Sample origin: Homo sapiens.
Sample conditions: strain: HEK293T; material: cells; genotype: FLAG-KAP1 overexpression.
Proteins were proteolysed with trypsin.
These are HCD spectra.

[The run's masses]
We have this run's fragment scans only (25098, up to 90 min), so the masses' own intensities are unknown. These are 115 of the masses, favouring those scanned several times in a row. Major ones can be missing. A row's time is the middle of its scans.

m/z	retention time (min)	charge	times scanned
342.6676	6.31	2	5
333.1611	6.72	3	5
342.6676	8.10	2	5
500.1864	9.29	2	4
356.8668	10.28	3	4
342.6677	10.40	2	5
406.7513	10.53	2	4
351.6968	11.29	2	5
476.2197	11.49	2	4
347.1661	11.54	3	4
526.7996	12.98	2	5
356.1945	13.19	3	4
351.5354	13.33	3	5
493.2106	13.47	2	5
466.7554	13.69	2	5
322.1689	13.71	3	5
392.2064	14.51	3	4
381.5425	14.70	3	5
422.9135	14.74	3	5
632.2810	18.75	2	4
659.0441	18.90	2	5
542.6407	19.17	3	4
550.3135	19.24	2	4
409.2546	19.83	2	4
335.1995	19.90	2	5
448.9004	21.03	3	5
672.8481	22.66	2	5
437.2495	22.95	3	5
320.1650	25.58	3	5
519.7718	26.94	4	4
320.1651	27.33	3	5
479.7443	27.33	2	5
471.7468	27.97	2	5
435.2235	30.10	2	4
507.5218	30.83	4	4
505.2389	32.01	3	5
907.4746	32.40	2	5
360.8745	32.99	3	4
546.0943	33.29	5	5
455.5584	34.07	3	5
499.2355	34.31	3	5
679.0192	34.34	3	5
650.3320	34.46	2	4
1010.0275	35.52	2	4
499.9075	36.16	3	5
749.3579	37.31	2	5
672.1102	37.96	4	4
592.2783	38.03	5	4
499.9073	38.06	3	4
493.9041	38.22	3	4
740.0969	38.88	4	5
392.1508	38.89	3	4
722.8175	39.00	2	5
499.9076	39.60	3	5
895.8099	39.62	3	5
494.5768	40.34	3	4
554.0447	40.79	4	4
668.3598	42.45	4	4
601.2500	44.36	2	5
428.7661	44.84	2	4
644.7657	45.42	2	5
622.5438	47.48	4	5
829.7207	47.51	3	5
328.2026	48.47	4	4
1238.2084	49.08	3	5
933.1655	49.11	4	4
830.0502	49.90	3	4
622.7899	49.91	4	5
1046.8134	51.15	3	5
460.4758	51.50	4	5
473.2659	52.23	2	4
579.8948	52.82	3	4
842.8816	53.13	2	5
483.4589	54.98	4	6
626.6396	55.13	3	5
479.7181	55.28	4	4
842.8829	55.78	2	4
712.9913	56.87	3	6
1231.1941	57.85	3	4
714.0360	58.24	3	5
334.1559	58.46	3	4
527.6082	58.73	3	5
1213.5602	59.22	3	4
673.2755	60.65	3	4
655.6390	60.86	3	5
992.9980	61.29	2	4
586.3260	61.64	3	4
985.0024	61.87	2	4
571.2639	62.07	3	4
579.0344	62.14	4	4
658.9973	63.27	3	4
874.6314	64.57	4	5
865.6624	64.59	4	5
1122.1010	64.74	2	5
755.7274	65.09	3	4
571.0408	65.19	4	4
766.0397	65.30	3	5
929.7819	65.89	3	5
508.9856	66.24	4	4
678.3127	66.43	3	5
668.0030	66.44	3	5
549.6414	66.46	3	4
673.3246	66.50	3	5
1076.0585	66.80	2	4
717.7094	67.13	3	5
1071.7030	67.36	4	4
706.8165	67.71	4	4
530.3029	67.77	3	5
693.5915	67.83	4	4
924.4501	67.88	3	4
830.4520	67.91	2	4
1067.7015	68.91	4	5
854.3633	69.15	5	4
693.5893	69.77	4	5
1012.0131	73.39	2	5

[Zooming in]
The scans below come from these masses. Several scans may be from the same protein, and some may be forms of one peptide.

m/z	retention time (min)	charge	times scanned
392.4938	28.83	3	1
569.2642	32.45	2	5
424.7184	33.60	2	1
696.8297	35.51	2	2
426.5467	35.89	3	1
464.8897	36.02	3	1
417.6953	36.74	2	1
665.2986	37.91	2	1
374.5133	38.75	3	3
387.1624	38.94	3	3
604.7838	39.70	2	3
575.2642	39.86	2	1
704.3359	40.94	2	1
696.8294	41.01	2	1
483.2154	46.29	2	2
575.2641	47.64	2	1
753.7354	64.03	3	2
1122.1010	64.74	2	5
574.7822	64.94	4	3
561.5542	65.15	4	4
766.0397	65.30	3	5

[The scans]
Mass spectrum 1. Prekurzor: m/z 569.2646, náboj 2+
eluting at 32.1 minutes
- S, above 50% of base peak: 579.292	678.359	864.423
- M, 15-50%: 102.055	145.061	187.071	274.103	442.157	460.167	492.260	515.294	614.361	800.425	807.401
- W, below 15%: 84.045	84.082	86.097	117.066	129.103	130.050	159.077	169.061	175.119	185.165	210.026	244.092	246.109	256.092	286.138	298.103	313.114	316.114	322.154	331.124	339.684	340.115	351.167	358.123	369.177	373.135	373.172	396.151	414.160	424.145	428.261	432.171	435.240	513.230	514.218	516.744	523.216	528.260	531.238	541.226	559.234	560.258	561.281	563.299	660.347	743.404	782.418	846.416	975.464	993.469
Fragment ions: 84.05 is Imm-E-H2O, 86.10 is Imm-L/I, 102.06 is Imm-E, 117.07 is a2+, 145.06 is b2+, 159.08 is int GE-CO, 169.06 is int GE-H2O, 175.12 is y1+, 187.07 is int GE, 244.09 is int GEG, 246.11 is a3+, 256.09 is b3-H2O+, 274.10 is b3+, 286.14 is int GEV, 298.10 is int EGE-H2O, 313.11 is b4-H2O+, 316.11 is int EGE, 322.15 is y2+, 331.12 is b4+, 339.68 is y6++, 373.14 is int GEGE, 373.17 is int GEVS, 428.26 is y4-CH4SO+, 432.17 is a5+, 435.24 is y3+, 442.16 is b5-H2O+, 460.17 is b5+, 492.26 is y4+, 515.29 is y5-CH4SO+, 516.74 is y10-H2O++, 531.24 is a6+, 541.23 is b6-H2O+, 559.23 is b6+, 560.26 is prec-H2O++, 561.28 is y5-H2O+, 579.29 is y5+, 614.36 is y6-CH4SO+, 660.35 is y6-H2O+, 678.36 is y6+, 743.40 is y7-CH4SO+, 800.43 is y8-CH4SO+, 807.40 is y7+, 846.42 is y8-H2O+, 864.42 is y8+, 975.46 is y9-H2O+, 993.47 is y9+
Proposed sequence: SGEGEVSGLM[+15.9949]R
Chance of being right: 99%
From: Transcription intermediary factor 1-beta (TRIM28, Q13263)

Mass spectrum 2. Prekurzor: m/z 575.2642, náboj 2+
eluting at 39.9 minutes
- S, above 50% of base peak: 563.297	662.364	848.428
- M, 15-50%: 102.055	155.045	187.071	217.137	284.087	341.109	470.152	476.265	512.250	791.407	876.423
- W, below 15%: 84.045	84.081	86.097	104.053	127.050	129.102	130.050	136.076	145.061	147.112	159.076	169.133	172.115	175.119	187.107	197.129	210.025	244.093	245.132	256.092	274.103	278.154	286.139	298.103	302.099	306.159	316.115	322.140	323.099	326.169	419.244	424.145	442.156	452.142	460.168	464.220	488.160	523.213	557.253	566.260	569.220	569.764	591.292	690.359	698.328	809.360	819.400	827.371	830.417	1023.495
Fragment ions: 84.05 is Imm-E-H2O, 86.10 is Imm-L/I, 102.06 is Imm-E, 104.05 is Imm-M, 145.06 is a2+, 155.05 is b2-H2O+, 159.08 is int GE-CO, 175.12 is y1+, 187.07 is int GE, 187.11 is int VS, 217.14 is int LM-CO, 244.09 is int GEG, 245.13 is int LM, 274.10 is a3+, 284.09 is b3-H2O+, 286.14 is int GEV, 298.10 is int EGE-H2O, 302.10 is b3+, 306.16 is y2+, 316.12 is int EGE, 341.11 is b4-H2O+, 419.24 is y3+, 460.17 is a5+, 470.15 is b5-H2O+, 476.27 is y4+, 488.16 is b5+, 563.30 is y5+, 566.26 is prec-H2O++, 569.22 is b6-H2O+, 662.36 is y6+, 791.41 is y7+, 830.42 is y8-H2O+, 848.43 is y8+
Proposed sequence: S[+27.9949]GEGEVSGLMR
Chance of being right: 45%
Lower-ranked matches: [+27.9949]-SGEGEVSGLMR (confidence 15%)
Same sequence; the site is what is uncertain.
From: Transcription intermediary factor 1-beta (TRIM28, Q13263), if the peptide is right

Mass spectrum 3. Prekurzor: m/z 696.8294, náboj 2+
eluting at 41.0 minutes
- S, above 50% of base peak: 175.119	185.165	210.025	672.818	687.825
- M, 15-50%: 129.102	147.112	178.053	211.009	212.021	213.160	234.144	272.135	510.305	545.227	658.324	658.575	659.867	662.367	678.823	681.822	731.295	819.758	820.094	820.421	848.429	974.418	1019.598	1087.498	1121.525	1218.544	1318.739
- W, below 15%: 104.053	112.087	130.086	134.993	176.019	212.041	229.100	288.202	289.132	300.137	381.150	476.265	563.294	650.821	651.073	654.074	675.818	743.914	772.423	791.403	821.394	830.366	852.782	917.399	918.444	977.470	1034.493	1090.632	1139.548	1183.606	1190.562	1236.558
Fragment ions: 104.05 is Imm-M, 112.09 is Imm-R-NH3, 175.12 is y1+, 272.14 is b2+, 289.13 is y2-NH3+, 476.27 is y4+, 545.23 is b5+, 563.29 is y5+, 662.37 is y6+, 687.83 is prec-H2O++, 731.30 is b7+, 791.40 is y7+, 830.37 is b8+, 848.43 is y8+, 917.40 is b9+, 974.42 is b10+, 977.47 is y9+, 1034.49 is y10+, 1087.50 is b11+, 1121.53 is y11+, 1218.54 is b12+
Proposed sequence: S[+27.9949]RSGEGEVSGLMR
Chance of being right: 70%
Lower-ranked matches: [+27.9949]-SRSGEGEVSGLMR (confidence 20%)
Same sequence; the site is what is uncertain.
From: Transcription intermediary factor 1-beta (TRIM28, Q13263)

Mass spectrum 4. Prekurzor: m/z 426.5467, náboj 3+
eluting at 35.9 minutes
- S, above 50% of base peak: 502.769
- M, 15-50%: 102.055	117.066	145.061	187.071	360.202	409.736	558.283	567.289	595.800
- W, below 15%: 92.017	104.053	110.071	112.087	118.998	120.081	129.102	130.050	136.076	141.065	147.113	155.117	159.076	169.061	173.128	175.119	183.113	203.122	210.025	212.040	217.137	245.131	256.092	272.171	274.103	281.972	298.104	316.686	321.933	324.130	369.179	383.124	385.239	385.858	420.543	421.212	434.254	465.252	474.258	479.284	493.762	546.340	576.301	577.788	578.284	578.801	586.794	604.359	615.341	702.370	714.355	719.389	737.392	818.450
Against scan 1, the neutral mass is about 140.10 Da heavier. Recurring here: scan 1's b2+ and b3+. Shifted by that mass, divided by the ion's charge: that scan's y5+ to 719.39 (y6+ here), y6+ to 818.45 (y7+ here), y6++ to 409.74 (y7++ here).
Fragment ions: 102.06 is Imm-E, 104.05 is Imm-M, 112.09 is Imm-R-NH3, 117.07 is a2+, 129.10 is y1-H2O+, 145.06 is b2+, 147.11 is y1+, 159.08 is int GE-CO, 169.06 is int GE-H2O, 187.07 is int GE, 217.14 is int LM-CO, 245.13 is int LM, 256.09 is b3-H2O+, 274.10 is b3+, 360.20 is y6++, 409.74 is y7++, 420.54 is prec-H2O+++, 434.25 is y3+, 465.25 is y8-H2O++, 474.26 is y8++, 493.76 is y9-H2O++, 502.77 is y9++, 558.28 is y10-H2O++, 567.29 is y10++, 586.79 is y11-H2O++, 595.80 is y11++, 604.36 is y5+, 702.37 is y6-NH3+, 719.39 is y6+, 818.45 is y7+
Proposed sequence: SGEGEVS[+27.9949]GLMRK
Chance of being right: 90%
From: Transcription intermediary factor 1-beta (TRIM28, Q13263)

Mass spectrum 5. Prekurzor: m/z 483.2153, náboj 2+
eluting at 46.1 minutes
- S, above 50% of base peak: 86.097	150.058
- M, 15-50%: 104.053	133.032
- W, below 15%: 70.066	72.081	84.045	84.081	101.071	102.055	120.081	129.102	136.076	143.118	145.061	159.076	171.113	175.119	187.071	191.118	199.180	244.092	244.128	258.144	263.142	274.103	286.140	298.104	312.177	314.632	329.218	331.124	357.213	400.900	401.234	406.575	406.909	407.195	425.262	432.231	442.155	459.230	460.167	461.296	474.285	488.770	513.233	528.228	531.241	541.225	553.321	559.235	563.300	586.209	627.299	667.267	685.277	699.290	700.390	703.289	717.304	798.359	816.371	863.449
Relative to scan 1, this peptide measures about 172.10 Da lighter. Recurring here: that scan's b2+, b3+, b4+, b5+ and b6+. Moved by the same mass: scan 1's y2+ to 150.06 (y1+ here), y3+ to 263.14 (y2+ here), y5+ to 407.20 (y4+ here).
Fragment ions: 72.08 is Imm-V, 84.05 is Imm-E-H2O, 86.10 is Imm-L/I, 102.06 is Imm-E, 104.05 is Imm-M, 143.12 is int GL-CO, 145.06 is b2+, 150.06 is y1+, 159.08 is int GE-CO, 171.11 is int GL, 187.07 is int GE, 244.09 is int GEG, 244.13 is int VSG, 258.14 is int SGL, 263.14 is y2+, 274.10 is b3+, 286.14 is int GEV, 331.12 is b4+, 357.21 is int VSGL, 407.20 is y4+, 442.16 is b5-H2O+, 460.17 is b5+, 531.24 is a6+, 541.23 is b6-H2O+, 559.24 is b6+, 685.28 is b8-H2O+, 703.29 is b8+, 798.36 is b9-H2O+, 816.37 is b9+
Proposed sequence: SGEGEVSGLM
Chance of being right: 99%
From: Transcription intermediary factor 1-beta (TRIM28, Q13263)

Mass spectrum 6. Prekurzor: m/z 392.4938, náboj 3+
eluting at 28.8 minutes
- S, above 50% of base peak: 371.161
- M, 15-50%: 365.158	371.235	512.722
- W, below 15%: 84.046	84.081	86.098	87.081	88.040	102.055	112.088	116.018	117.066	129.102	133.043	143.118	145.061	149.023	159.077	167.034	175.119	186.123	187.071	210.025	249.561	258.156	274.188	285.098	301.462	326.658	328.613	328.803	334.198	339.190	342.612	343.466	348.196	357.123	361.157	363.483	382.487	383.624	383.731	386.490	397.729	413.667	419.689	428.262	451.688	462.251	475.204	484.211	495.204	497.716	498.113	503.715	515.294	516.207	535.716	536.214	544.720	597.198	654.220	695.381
Fragment ions: 86.10 is Imm-L/I, 102.06 is Imm-E, 112.09 is Imm-R-NH3, 117.07 is a2+, 145.06 is b2+, 175.12 is y1+, 258.16 is y2-CH4SO+, 301.46 is y8+++, 363.48 is y10+++, 371.16 is prec-CH4SO+++, 386.49 is prec-H2O+++, 419.69 is y8-CH4SO++, 428.26 is y4-CH4SO+, 451.69 is y8++, 484.21 is y9-CH4SO++, 498.11 is b5+, 512.72 is y10-CH4SO++, 515.29 is y5-CH4SO+, 516.21 is y9++, 535.72 is y10-H2O++, 536.21 is y10-H2O++ isotope, 544.72 is y10++
Proposed sequence: SGEGEVSGLM[+15.9949]R with a calcium ion in place of two protons (+37.947 Da) (unlocalised)
Chance of being right: 30%
From: Transcription intermediary factor 1-beta (TRIM28, Q13263), if the peptide is right

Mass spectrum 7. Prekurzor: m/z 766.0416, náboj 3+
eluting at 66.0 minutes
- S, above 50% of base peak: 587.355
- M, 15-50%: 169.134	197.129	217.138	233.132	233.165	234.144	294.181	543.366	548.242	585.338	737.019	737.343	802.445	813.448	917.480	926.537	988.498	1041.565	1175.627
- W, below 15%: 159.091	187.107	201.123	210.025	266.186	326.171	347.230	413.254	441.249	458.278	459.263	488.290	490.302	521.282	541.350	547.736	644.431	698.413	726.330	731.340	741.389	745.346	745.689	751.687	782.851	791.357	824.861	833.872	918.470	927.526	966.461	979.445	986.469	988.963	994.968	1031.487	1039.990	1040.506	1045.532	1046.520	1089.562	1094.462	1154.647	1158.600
Fragment ions: 187.11 is b2+, 197.13 is y3++, 294.18 is y2+, 441.25 is int PPVF, 490.30 is y4+, 547.74 is b9++, 585.34 is b5+, 587.36 is y5+, 698.41 is b6+, 782.85 is b14-NH3++, 791.36 is b14++, 802.45 is y7+, 813.45 is b7+, 917.48 is y8+, 926.54 is b8+, 988.50 is y9+, 1046.52 is y18-H2O++, 1089.56 is y10+, 1094.46 is b9+
Proposed sequence: VSLERLDLDLTADSQPPVFK + an iron(III) ion in place of three protons (+52.911 Da) (site open)
Chance of being right: 90%
From: Transcription intermediary factor 1-beta (TRIM28, Q13263)

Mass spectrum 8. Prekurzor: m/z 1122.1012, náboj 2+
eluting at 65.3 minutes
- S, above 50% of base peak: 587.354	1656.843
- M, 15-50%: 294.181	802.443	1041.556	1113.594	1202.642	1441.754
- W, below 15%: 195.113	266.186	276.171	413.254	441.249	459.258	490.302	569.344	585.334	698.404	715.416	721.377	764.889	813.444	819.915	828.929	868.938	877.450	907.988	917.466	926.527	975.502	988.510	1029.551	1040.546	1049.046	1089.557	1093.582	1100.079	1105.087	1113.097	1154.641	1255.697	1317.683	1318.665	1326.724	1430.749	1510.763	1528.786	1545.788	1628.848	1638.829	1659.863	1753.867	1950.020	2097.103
Against scan 7, the neutral mass is about 52.92 Da lighter. Shared peaks include that scan's b8+, y2+, y4+, y5+, y7+, y8+, y9+ and y10+. Shifted by that mass, divided by the ion's charge: that scan's b9+ to 1041.56, b14++ to 764.89.
Fragment ions: 195.11 is int PP, 276.17 is y2-H2O+, 294.18 is y2+, 441.25 is int PPVF, 490.30 is y4+, 585.33 is b5+, 587.35 is y5+, 715.42 is y6+, 721.38 is b13++, 764.89 is b14++, 802.44 is y7+, 813.44 is b7+, 819.92 is b15-H2O++, 828.93 is b15++, 868.94 is b16-NH3++, 877.45 is b16++, 907.99 is y16++, 917.47 is y8+, 926.53 is b8+, 975.50 is b18++, 988.51 is y9+, 1041.56 is b9+, 1049.05 is b19++, 1089.56 is y10+, 1113.10 is prec-H2O++, 1113.59 is prec-NH3++, 1154.64 is b10+, 1202.64 is y11+, 1255.70 is b11+, 1317.68 is y12+, 1326.72 is b12+, 1430.75 is y13+, 1441.75 is b13+, 1510.76 is b14-H2O+, 1528.79 is b14+, 1545.79 is y14+, 1628.85 is a15+, 1638.83 is b15-H2O+, 1656.84 is b15+, 1950.02 is b18+, 2097.10 is b19+
Proposed sequence: VSLERLDLDLTADSQPPVFK
Chance of being right: 99%
From: Transcription intermediary factor 1-beta (TRIM28, Q13263)

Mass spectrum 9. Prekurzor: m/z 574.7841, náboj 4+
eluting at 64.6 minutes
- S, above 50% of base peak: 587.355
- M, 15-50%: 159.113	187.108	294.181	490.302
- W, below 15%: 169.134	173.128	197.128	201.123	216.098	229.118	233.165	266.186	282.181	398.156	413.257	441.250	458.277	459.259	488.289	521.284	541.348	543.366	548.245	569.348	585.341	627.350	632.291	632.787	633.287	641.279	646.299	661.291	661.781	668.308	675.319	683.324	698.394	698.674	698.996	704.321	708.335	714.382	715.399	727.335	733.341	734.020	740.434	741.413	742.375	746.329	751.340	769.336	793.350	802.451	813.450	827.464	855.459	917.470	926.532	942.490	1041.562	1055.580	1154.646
Fragment ions: no ion series assigned
Proposed sequence: no reliable match

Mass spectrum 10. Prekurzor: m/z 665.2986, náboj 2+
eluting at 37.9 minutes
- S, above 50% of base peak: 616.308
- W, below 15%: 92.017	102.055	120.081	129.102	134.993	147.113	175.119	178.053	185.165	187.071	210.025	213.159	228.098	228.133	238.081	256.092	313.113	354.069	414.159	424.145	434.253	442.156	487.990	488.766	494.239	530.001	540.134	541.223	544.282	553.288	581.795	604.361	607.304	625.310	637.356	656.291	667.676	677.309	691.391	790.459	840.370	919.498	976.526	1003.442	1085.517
Relative to scan 4, this peptide measures about 51.96 Da heavier. Shared peaks include that scan's y1+, y3+ and y5+.
Fragment ions: 102.06 is Imm-E, 129.10 is y1-H2O+, 147.11 is y1+, 187.07 is int GE, 256.09 is b3-H3PO4+, 313.11 is b4-H3PO4+, 354.07 is b3+, 434.25 is y3+, 442.16 is b5-H3PO4+, 488.77 is y9++, 540.13 is b5+, 541.22 is b6-H3PO4+, 544.28 is y10-H2O++, 553.29 is y10++, 581.80 is y11++, 604.36 is y5+, 616.31 is prec-H3PO4++, 656.29 is prec-H2O++, 691.39 is y6+, 790.46 is y7+, 919.50 is y8+, 976.53 is y9+
Proposed sequence: S[+79.9663]GEGEVSGLMRK
Chance of being right: 99%
From: Transcription intermediary factor 1-beta (TRIM28, Q13263)

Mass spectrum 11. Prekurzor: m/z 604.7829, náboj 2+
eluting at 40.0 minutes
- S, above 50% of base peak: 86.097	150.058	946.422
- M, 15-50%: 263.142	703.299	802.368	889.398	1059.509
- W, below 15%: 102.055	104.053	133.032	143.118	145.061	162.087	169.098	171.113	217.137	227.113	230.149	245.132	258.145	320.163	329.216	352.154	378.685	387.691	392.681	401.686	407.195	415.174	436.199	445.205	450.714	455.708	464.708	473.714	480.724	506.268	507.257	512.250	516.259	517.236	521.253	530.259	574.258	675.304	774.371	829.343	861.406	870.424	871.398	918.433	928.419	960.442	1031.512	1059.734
Compared with scan 5, the neutral mass is about 243.14 Da heavier. Recurring here: scan 5's y1+, y2+ and y4+. Shifted by that mass: scan 5's b3+ to 517.24 (b5+ here), b4+ to 574.26 (b6+ here), b5+ to 703.30 (b7+ here), b6+ to 802.37 (b8+ here), b8+ to 946.42 (b10+ here).
Fragment ions: 86.10 is Imm-L/I, 102.06 is Imm-E, 104.05 is Imm-M, 143.12 is int GL-CO, 145.06 is int SG, 150.06 is y1+, 171.11 is int GL, 227.11 is b2-NH3+, 245.13 is y2-H2O+, 258.15 is int SGL, 263.14 is y2+, 320.16 is y3+, 352.15 is b7++, 392.68 is b8-H2O++, 401.69 is b8++, 407.20 is y4+, 436.20 is b9-H2O++, 445.21 is b9++, 464.71 is b10-H2O++, 473.71 is b10++, 506.27 is y5+, 517.24 is b5+, 521.25 is b11-H2O++, 530.26 is b11++, 574.26 is b6+, 675.30 is a7+, 703.30 is b7+, 774.37 is a8+, 802.37 is b8+, 861.41 is a9+, 871.40 is b9-H2O+, 889.40 is b9+, 918.43 is a10+, 928.42 is b10-H2O+, 946.42 is b10+, 1031.51 is a11+, 1059.51 is b11+
Proposed sequence: SRSGEGEVSGLM
Chance of being right: 99%
From: Transcription intermediary factor 1-beta (TRIM28, Q13263)

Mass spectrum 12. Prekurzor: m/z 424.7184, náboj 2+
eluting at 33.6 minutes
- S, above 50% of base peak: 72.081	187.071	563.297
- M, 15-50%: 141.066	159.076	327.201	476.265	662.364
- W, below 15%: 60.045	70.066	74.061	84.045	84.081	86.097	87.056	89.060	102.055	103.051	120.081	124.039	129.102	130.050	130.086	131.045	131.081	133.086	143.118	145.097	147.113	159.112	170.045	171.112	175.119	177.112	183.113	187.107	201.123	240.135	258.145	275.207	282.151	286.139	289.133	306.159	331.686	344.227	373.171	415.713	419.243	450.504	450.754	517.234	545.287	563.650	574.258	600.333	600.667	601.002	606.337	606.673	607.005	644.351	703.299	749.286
Fragment ions: 60.05 is Imm-S, 72.08 is Imm-V, 84.05 is Imm-E-H2O, 86.10 is Imm-L/I, 102.06 is Imm-E, 143.12 is int GL-CO, 159.08 is a2+, 159.11 is int VS-CO, 171.11 is int GL, 175.12 is y1+, 187.07 is b2+, 187.11 is int VS, 258.15 is a3+, 282.15 is y5++, 286.14 is b3+, 289.13 is y2-NH3+, 306.16 is y2+, 331.69 is y6++, 373.17 is b4+, 415.71 is prec-H2O++, 419.24 is y3+, 476.27 is y4+, 545.29 is y5-H2O+, 563.30 is y5+, 644.35 is y6-H2O+, 662.36 is y6+
Proposed sequence: GEVSGLMR
Chance of being right: 99%
From: Transcription intermediary factor 1-beta (TRIM28, Q13263)

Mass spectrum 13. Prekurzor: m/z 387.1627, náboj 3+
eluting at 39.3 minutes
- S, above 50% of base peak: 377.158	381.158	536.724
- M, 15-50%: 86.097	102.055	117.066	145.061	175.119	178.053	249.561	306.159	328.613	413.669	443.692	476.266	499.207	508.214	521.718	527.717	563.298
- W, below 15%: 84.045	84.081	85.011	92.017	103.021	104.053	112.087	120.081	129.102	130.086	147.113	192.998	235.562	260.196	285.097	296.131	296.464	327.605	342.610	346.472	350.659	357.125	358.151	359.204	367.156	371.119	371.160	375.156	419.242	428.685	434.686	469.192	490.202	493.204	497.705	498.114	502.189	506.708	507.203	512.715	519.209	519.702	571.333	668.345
Against scan 12, the neutral mass is about 311.04 Da heavier. Shared peaks include that scan's y1+, y2+, y3+, y4+ and y5+. Moved by the same mass: that scan's b2+ to 498.11 (b5+ here).
Fragment ions: 84.05 is Imm-E-H2O, 86.10 is Imm-L/I, 102.06 is Imm-E, 104.05 is Imm-M, 112.09 is Imm-R-NH3, 117.07 is a2+, 145.06 is b2+, 175.12 is y1+, 296.13 is y8+++, 296.46 is y8+++ isotope, 306.16 is y2+, 358.15 is y10+++, 381.16 is prec-H2O+++, 419.24 is y3+, 434.69 is y8-H2O++, 443.69 is y8++, 476.27 is y4+, 498.11 is b5+, 499.21 is y9-H2O++, 508.21 is y9++, 527.72 is y10-H2O++, 536.72 is y10++, 563.30 is y5+
Proposed sequence: SGEGEVSGLMR with a calcium ion in place of two protons (+37.947 Da); the site is not settled
Chance of being right: 90%
From: Transcription intermediary factor 1-beta (TRIM28, Q13263)

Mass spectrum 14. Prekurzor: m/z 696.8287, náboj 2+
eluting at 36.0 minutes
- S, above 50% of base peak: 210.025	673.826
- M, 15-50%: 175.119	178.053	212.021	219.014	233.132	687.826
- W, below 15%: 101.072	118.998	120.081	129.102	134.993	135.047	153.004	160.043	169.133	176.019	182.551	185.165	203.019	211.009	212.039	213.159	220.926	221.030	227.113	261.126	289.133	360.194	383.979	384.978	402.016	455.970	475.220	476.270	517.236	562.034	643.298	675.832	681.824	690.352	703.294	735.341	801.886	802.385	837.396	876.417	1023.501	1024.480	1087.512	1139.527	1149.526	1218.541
Relative to scan 11, the neutral mass is about 184.09 Da heavier. Recurring here: that scan's b5+, b7+ and b8+. Shifted by that mass: scan 11's y5+ to 690.35 (y6+ here).
Fragment ions: 175.12 is y1+, 227.11 is b2-NH3+, 289.13 is y2-NH3+, 476.27 is y4+, 517.24 is b5+, 687.83 is prec-H2O++, 690.35 is y6+, 703.29 is b7+, 802.39 is b8+, 876.42 is y8+, 1087.51 is b11+, 1149.53 is y11+, 1218.54 is b12+
Proposed sequence: SRSGEGEVS[+27.9949]GLMR
Chance of being right: 85%
From: Transcription intermediary factor 1-beta (TRIM28, Q13263)

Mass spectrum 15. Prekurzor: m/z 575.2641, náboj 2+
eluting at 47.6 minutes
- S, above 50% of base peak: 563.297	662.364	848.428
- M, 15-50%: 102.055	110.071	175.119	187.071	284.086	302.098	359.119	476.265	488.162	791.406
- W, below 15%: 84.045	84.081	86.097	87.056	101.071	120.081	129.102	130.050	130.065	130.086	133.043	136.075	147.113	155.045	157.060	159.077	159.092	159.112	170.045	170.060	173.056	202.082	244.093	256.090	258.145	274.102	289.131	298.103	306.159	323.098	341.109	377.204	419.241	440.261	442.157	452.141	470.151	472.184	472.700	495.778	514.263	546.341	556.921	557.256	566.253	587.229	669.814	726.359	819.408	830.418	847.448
Relative to scan 13, this peptide measures about 9.95 Da lighter. Shared peaks include scan 13's y1+, y2+, y3+, y4+ and y5+. Shifted by that mass: scan 13's b5+ to 488.16.
Fragment ions: 84.05 is Imm-E-H2O, 86.10 is Imm-L/I, 102.06 is Imm-E, 155.05 is b2-H2O+, 159.08 is int GE-CO, 173.06 is b2+, 175.12 is y1+, 187.07 is int GE, 244.09 is int GEG, 258.15 is int SGL, 274.10 is a3+, 284.09 is b3-H2O+, 289.13 is y2-NH3+, 302.10 is b3+, 306.16 is y2+, 341.11 is b4-H2O+, 359.12 is b4+, 419.24 is y3+, 470.15 is b5-H2O+, 476.27 is y4+, 488.16 is b5+, 563.30 is y5+, 566.25 is prec-H2O++, 587.23 is b6+, 662.36 is y6+, 791.41 is y7+, 830.42 is y8-H2O+, 848.43 is y8+
Proposed sequence: [+27.9949]-SGEGEVSGLMR
Chance of being right: 70%
Lower-ranked matches: S[+27.9949]GEGEVSGLMR (confidence 20%)
Same sequence; the site is what is uncertain.
From: Transcription intermediary factor 1-beta (TRIM28, Q13263)

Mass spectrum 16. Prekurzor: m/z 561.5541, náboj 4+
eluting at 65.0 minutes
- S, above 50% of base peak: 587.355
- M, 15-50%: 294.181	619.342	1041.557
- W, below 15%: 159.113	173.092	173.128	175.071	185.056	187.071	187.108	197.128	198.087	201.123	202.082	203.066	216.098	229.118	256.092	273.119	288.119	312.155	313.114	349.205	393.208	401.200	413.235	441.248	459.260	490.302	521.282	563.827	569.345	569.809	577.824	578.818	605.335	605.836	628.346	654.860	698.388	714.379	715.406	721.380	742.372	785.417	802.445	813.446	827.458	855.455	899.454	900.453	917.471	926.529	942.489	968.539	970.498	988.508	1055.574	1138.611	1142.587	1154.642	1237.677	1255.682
Same neutral mass as scan 8, at another charge and at about the same time. The peaks in common include that scan's b13++, y2+, y4+, y5+, y6+, y7+, y8+ and y9+.
Fragment ions: 159.11 is a2+, 173.09 is int TA, 173.13 is int SL-CO, 175.07 is int DS-CO, 185.06 is int DS-H2O, 187.07 is int AD, 187.11 is b2+, 197.13 is y3++, 198.09 is int SQ-H2O, 201.12 is int SL, 203.07 is int DS, 216.10 is int SQ, 229.12 is int LD, 288.12 is int TAD, 294.18 is y2+, 401.20 is int DLTA, 441.25 is int PPVF, 490.30 is y4+, 521.28 is b9++, 577.82 is b10++, 587.36 is y5+, 619.34 is b11-H2O++, 628.35 is b11++, 654.86 is b12-H2O++, 698.39 is y6-NH3+, 715.41 is y6+, 721.38 is b13++, 785.42 is y7-NH3+, 802.45 is y7+, 813.45 is b7+, 899.45 is y8-H2O+, 900.45 is y8-NH3+, 917.47 is y8+, 926.53 is b8+, 970.50 is y9-H2O+, 988.51 is y9+, 1041.56 is b9+, 1154.64 is b10+, 1237.68 is b11-H2O+, 1255.68 is b11+
Proposed sequence: VSLERLDLDLTADSQPPVFK
Chance of being right: 99%
From: Transcription intermediary factor 1-beta (TRIM28, Q13263)

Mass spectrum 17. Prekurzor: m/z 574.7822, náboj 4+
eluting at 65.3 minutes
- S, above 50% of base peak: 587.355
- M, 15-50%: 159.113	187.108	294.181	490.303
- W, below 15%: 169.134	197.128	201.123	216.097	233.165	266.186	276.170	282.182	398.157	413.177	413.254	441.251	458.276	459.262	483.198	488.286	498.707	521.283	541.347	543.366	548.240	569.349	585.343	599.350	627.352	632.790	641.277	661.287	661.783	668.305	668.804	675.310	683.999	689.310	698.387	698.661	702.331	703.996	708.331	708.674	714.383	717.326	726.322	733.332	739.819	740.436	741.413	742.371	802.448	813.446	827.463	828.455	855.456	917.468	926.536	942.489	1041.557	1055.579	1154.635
The same neutral mass and time as scan 7, whose b7+, b8+, y2+, y3++, y4+, y5+, y7+ and y8+ recur. So this is probably the same peptide, though this scan can't settle it alone.
Fragment ions: no ion series assigned
Proposed sequence: none found

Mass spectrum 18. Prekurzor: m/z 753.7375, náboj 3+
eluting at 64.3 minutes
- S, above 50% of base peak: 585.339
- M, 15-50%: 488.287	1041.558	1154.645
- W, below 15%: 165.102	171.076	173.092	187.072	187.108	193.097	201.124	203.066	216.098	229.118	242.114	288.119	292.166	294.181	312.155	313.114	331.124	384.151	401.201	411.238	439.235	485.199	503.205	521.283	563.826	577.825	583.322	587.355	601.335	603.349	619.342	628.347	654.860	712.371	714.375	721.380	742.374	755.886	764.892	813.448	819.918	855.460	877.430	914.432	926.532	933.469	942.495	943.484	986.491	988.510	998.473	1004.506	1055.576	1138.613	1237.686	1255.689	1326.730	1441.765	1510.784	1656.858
Fragment ions: 173.09 is int TA, 187.07 is int AD, 187.11 is b2+, 201.12 is int SL, 203.07 is int DS, 216.10 is int SQ, 229.12 is int LD, 288.12 is int TAD, 294.18 is y2+, 313.11 is int DSQ-H2O, 331.12 is int DSQ, 401.20 is int DLTA, 488.29 is y4-H2O+, 521.28 is b9++, 577.83 is b10++, 585.34 is b5+, 603.35 is y5+, 619.34 is b11-H2O++, 628.35 is b11++, 654.86 is b12-H2O++, 712.37 is b13-H2O++, 721.38 is b13++, 755.89 is b14-H2O++, 764.89 is b14++, 813.45 is b7+, 819.92 is b15-H2O++, 926.53 is b8+, 933.47 is y8+, 986.49 is y9-H2O+, 1004.51 is y9+, 1041.56 is b9+, 1154.65 is b10+, 1237.69 is b11-H2O+, 1255.69 is b11+, 1326.73 is b12+, 1441.77 is b13+, 1510.78 is b14-H2O+, 1656.86 is b15+
Proposed sequence: VSLERLDLDLTADSQPP[+15.9949]VFK
Chance of being right: 45%
Lower-ranked matches: VSLERLDLDLTADSQP[+15.9949]PVFK (confidence 25%)
Same sequence; the site is what is uncertain.
From: Transcription intermediary factor 1-beta (TRIM28, Q13263), if the peptide is right

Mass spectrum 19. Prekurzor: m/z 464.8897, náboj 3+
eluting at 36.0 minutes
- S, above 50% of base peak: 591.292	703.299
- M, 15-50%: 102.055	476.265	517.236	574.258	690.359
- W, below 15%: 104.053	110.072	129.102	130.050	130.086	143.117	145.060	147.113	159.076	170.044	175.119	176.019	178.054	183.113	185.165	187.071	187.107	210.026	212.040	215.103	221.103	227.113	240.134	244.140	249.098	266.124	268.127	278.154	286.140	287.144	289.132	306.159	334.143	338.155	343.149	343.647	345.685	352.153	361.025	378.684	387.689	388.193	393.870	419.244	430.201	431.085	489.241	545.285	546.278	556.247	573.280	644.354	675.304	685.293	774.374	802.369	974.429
Same neutral mass as scan 14, in a different charge state and at about the same time. Shared peaks include scan 14's b5+, b7+, b8+, y1+, y4+ and y6+.
Fragment ions: 102.06 is Imm-E, 104.05 is Imm-M, 145.06 is int SG, 159.08 is int GE-CO, 175.12 is y1+, 187.07 is int GE, 187.11 is int VS[+27.9949]-CO, 215.10 is int VS[+27.9949], 227.11 is b2-NH3+, 244.14 is b2+, 268.13 is int GEV-H2O, 286.14 is int GEV, 287.14 is y5-H2O++, 289.13 is y2-NH3+, 306.16 is y2+, 343.15 is b7-H2O++, 345.69 is y6++, 352.15 is b7++, 388.19 is b4+, 419.24 is y3+, 430.20 is y8-NH3++, 476.27 is y4+, 489.24 is a5+, 517.24 is b5+, 556.25 is b6-H2O+, 573.28 is y5-H2O+, 574.26 is b6+, 591.29 is y5+, 675.30 is a7+, 685.29 is b7-H2O+, 690.36 is y6+, 703.30 is b7+, 774.37 is a8+, 802.37 is b8+
Proposed sequence: SRSGEGEVS[+27.9949]GLMR
Chance of being right: 90%
From: Transcription intermediary factor 1-beta (TRIM28, Q13263)

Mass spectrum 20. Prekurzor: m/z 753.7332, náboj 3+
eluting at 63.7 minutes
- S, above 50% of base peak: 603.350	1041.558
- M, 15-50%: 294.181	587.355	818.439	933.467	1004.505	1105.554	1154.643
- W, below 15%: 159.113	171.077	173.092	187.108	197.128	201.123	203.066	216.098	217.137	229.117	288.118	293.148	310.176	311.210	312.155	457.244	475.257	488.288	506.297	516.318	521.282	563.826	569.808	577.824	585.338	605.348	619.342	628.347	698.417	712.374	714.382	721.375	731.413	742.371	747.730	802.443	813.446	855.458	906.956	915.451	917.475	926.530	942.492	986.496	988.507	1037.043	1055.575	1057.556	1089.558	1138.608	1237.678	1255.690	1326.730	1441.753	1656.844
Compared with scan 8, the neutral mass is about 15.99 Da heavier. Shared peaks include scan 8's b9+, b10+, b11+, b12+, b13+, b13++, b15+ and y2+. Shifted by that mass: scan 8's y4+ to 506.30, y5+ to 603.35, y6+ to 731.41, y7+ to 818.44, y8+ to 933.47.
Fragment ions: 159.11 is a2+, 173.09 is int TA, 187.11 is b2+, 197.13 is y3++, 201.12 is int SL, 203.07 is int DS, 216.10 is int SQ, 229.12 is int LD, 288.12 is int TAD, 294.18 is y2+, 310.18 is int PP[+15.9949]V, 457.24 is int PP[+15.9949]VF, 488.29 is y4-H2O+, 506.30 is y4+, 521.28 is b9++, 577.82 is b10++, 585.34 is b5+, 603.35 is y5+, 619.34 is b11-H2O++, 628.35 is b11++, 698.42 is b6+, 712.37 is b13-H2O++, 714.38 is y6-NH3+, 721.38 is b13++, 731.41 is y6+, 747.73 is prec-H2O+++, 813.45 is b7+, 818.44 is y7+, 915.45 is y8-H2O+, 926.53 is b8+, 933.47 is y8+, 986.50 is y9-H2O+, 1004.51 is y9+, 1037.04 is y18++, 1041.56 is b9+, 1105.55 is y10+, 1154.64 is b10+, 1237.68 is b11-H2O+, 1255.69 is b11+, 1326.73 is b12+, 1441.75 is b13+, 1656.84 is b15+
Proposed sequence: VSLERLDLDLTADSQPP[+15.9949]VFK
Chance of being right: 70%
From: Transcription intermediary factor 1-beta (TRIM28, Q13263), if the peptide is right

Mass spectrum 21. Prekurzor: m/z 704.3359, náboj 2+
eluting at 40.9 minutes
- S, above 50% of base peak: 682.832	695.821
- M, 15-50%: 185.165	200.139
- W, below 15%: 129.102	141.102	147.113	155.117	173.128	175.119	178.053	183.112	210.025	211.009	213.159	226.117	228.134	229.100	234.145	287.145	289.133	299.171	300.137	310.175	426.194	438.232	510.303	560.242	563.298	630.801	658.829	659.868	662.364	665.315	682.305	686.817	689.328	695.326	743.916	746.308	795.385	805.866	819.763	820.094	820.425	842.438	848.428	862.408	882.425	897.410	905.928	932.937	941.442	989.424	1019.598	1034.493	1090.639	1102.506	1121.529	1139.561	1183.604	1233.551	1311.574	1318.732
Compared with scan 14, the neutral mass is about 15.01 Da heavier. Shared peaks include scan 14's y1+. Moved by the same mass: that scan's b11+ to 1102.51, b12+ to 1233.55.
Fragment ions: 175.12 is y1+, 287.15 is b2+, 289.13 is y2-NH3+, 560.24 is b5+, 563.30 is y5+, 630.80 is y12-NH3++, 662.36 is y6+, 695.33 is prec-H2O++, 695.82 is prec-NH3++, 746.31 is b7+, 848.43 is y8+, 989.42 is b10+, 1034.49 is y10+, 1102.51 is b11+, 1121.53 is y11+, 1233.55 is b12+
Proposed sequence: [+43.0058]-SRSGEGEVSGLMR
Chance of being right: 75%
From: Transcription intermediary factor 1-beta (TRIM28, Q13263), if the peptide is right

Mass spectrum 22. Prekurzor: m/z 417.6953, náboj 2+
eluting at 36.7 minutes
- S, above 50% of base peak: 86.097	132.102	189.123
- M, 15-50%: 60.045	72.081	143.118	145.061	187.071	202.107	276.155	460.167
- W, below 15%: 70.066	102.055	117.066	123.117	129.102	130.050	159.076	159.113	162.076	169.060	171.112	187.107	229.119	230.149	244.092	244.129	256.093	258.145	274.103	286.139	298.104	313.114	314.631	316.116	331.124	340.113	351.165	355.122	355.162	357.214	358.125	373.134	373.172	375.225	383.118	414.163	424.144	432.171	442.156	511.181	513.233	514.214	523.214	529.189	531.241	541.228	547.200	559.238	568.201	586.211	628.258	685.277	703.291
Relative to scan 5, this peptide measures about 131.04 Da lighter. Shared peaks include scan 5's b2+, b3+, b4+, b5+, b6+ and b8+. Moved by the same mass: that scan's y2+ to 132.10 (y1+ here), y4+ to 276.16 (y3+ here).
Fragment ions: 60.05 is a1+, 72.08 is Imm-V, 86.10 is Imm-L/I, 102.06 is Imm-E, 117.07 is a2+, 132.10 is y1+, 145.06 is b2+, 159.08 is int GE-CO, 159.11 is int VS-CO, 169.06 is int GE-H2O, 171.11 is y2-H2O+, 187.07 is int GE, 187.11 is int VS, 189.12 is y2+, 229.12 is int EV, 244.09 is int GEG, 244.13 is int VSG, 256.09 is b3-H2O+, 258.15 is y3-H2O+, 274.10 is b3+, 276.16 is y3+, 286.14 is int GEV, 298.10 is int EGE-H2O, 313.11 is b4-H2O+, 316.12 is int EGE, 331.12 is b4+, 357.21 is y4-H2O+, 373.13 is int GEGE, 373.17 is int GEVS, 375.23 is y4+, 432.17 is a5+, 442.16 is b5-H2O+, 460.17 is b5+, 531.24 is a6+, 541.23 is b6-H2O+, 559.24 is b6+, 628.26 is b7-H2O+, 685.28 is b8-H2O+, 703.29 is b8+
Proposed sequence: SGEGEVSGL
Chance of being right: 99%
From: Transcription intermediary factor 1-beta (TRIM28, Q13263)

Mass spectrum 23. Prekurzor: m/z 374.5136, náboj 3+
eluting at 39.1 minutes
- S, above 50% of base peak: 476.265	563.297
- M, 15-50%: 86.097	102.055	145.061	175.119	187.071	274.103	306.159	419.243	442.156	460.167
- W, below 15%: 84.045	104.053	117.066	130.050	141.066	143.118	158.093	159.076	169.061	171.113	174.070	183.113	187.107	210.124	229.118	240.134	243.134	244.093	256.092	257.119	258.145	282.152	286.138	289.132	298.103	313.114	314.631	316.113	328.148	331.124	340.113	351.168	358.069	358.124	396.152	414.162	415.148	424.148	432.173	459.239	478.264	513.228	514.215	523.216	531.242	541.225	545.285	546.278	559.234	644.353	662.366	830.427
Compared with scan 1, this peptide measures about 16.00 Da lighter. Shared peaks include scan 1's b2+, b3+, b4+, b5+, b6+ and y1+. Shifted by that mass: scan 1's y2+ to 306.16, y3+ to 419.24, y4+ to 476.27, y5+ to 563.30, y6+ to 662.37.
Fragment ions: 84.05 is Imm-E-H2O, 86.10 is Imm-L/I, 102.06 is Imm-E, 104.05 is Imm-M, 117.07 is a2+, 143.12 is int GL-CO, 145.06 is b2+, 158.09 is y1-NH3+, 159.08 is int GE-CO, 169.06 is int GE-H2O, 171.11 is int GL, 175.12 is y1+, 187.07 is int GE, 187.11 is int VS, 210.12 is y3++, 229.12 is int EV, 240.13 is int SGL-H2O, 244.09 is int GEG, 256.09 is b3-H2O+, 258.15 is int SGL, 274.10 is b3+, 282.15 is y5++, 286.14 is int GEV, 289.13 is y2-NH3+, 298.10 is int EGE-H2O, 306.16 is y2+, 313.11 is b4-H2O+, 316.11 is int EGE, 331.12 is b4+, 419.24 is y3+, 432.17 is a5+, 442.16 is b5-H2O+, 459.24 is y4-NH3+, 460.17 is b5+, 476.27 is y4+, 531.24 is a6+, 541.23 is b6-H2O+, 545.29 is y5-H2O+, 559.23 is b6+, 563.30 is y5+, 644.35 is y6-H2O+, 662.37 is y6+
Proposed sequence: SGEGEVSGLMR
Chance of being right: 99%
From: Transcription intermediary factor 1-beta (TRIM28, Q13263)

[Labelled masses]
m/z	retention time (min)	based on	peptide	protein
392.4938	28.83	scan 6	SGEGEVSGLM[+15.9949]R plus a calcium ion in place of two protons (+37.947 Da), site not determined (only a guess)	TRIM28, if the peptide is right
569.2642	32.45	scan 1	SGEGEVSGLM[+15.9949]R	TRIM28
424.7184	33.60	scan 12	GEVSGLMR	TRIM28
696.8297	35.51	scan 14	SRSGEGEVS[+27.9949]GLMR	TRIM28
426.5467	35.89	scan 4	SGEGEVS[+27.9949]GLMRK	TRIM28
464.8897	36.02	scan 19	SRSGEGEVS[+27.9949]GLMR	TRIM28
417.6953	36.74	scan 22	SGEGEVSGL	TRIM28
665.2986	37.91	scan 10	S[+79.9663]GEGEVSGLMRK	TRIM28
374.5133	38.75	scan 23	SGEGEVSGLMR	TRIM28
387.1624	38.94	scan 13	SGEGEVSGLMR and a calcium ion in place of two protons (+37.947 Da), position not fixed by the fragments	TRIM28
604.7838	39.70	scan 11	SRSGEGEVSGLM	TRIM28
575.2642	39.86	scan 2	S[+27.9949]GEGEVSGLMR (only a guess)	TRIM28, if the peptide is right
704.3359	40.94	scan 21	[+43.0058]-SRSGEGEVSGLMR (uncertain)	TRIM28, if the peptide is right
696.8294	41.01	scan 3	S[+27.9949]RSGEGEVSGLMR (site uncertain)	TRIM28
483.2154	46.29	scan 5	SGEGEVSGLM	TRIM28
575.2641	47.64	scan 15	[+27.9949]-SGEGEVSGLMR (site uncertain)	TRIM28
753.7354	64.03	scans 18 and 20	VSLERLDLDLTADSQPP[+15.9949]VFK (uncertain)	TRIM28, if the peptide is right
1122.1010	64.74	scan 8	VSLERLDLDLTADSQPPVFK	TRIM28
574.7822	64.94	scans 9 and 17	unassigned	-
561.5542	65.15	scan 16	VSLERLDLDLTADSQPPVFK	TRIM28
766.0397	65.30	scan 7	VSLERLDLDLTADSQPPVFK + an iron(III) ion in place of three protons (+52.911 Da) (site open)	TRIM28

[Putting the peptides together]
- Scans 1, 3, 4, 5, 7, 8, 10, 11, 12, 13, 14, 15, 16, 19, 22 and 23: 8 peptides of Transcription intermediary factor 1-beta (TRIM28, Q13263). These scans cover residues 471-484 and 488-507 of its 835 residues. Scans 2, 6, 18, 20 and 21 may belong here too.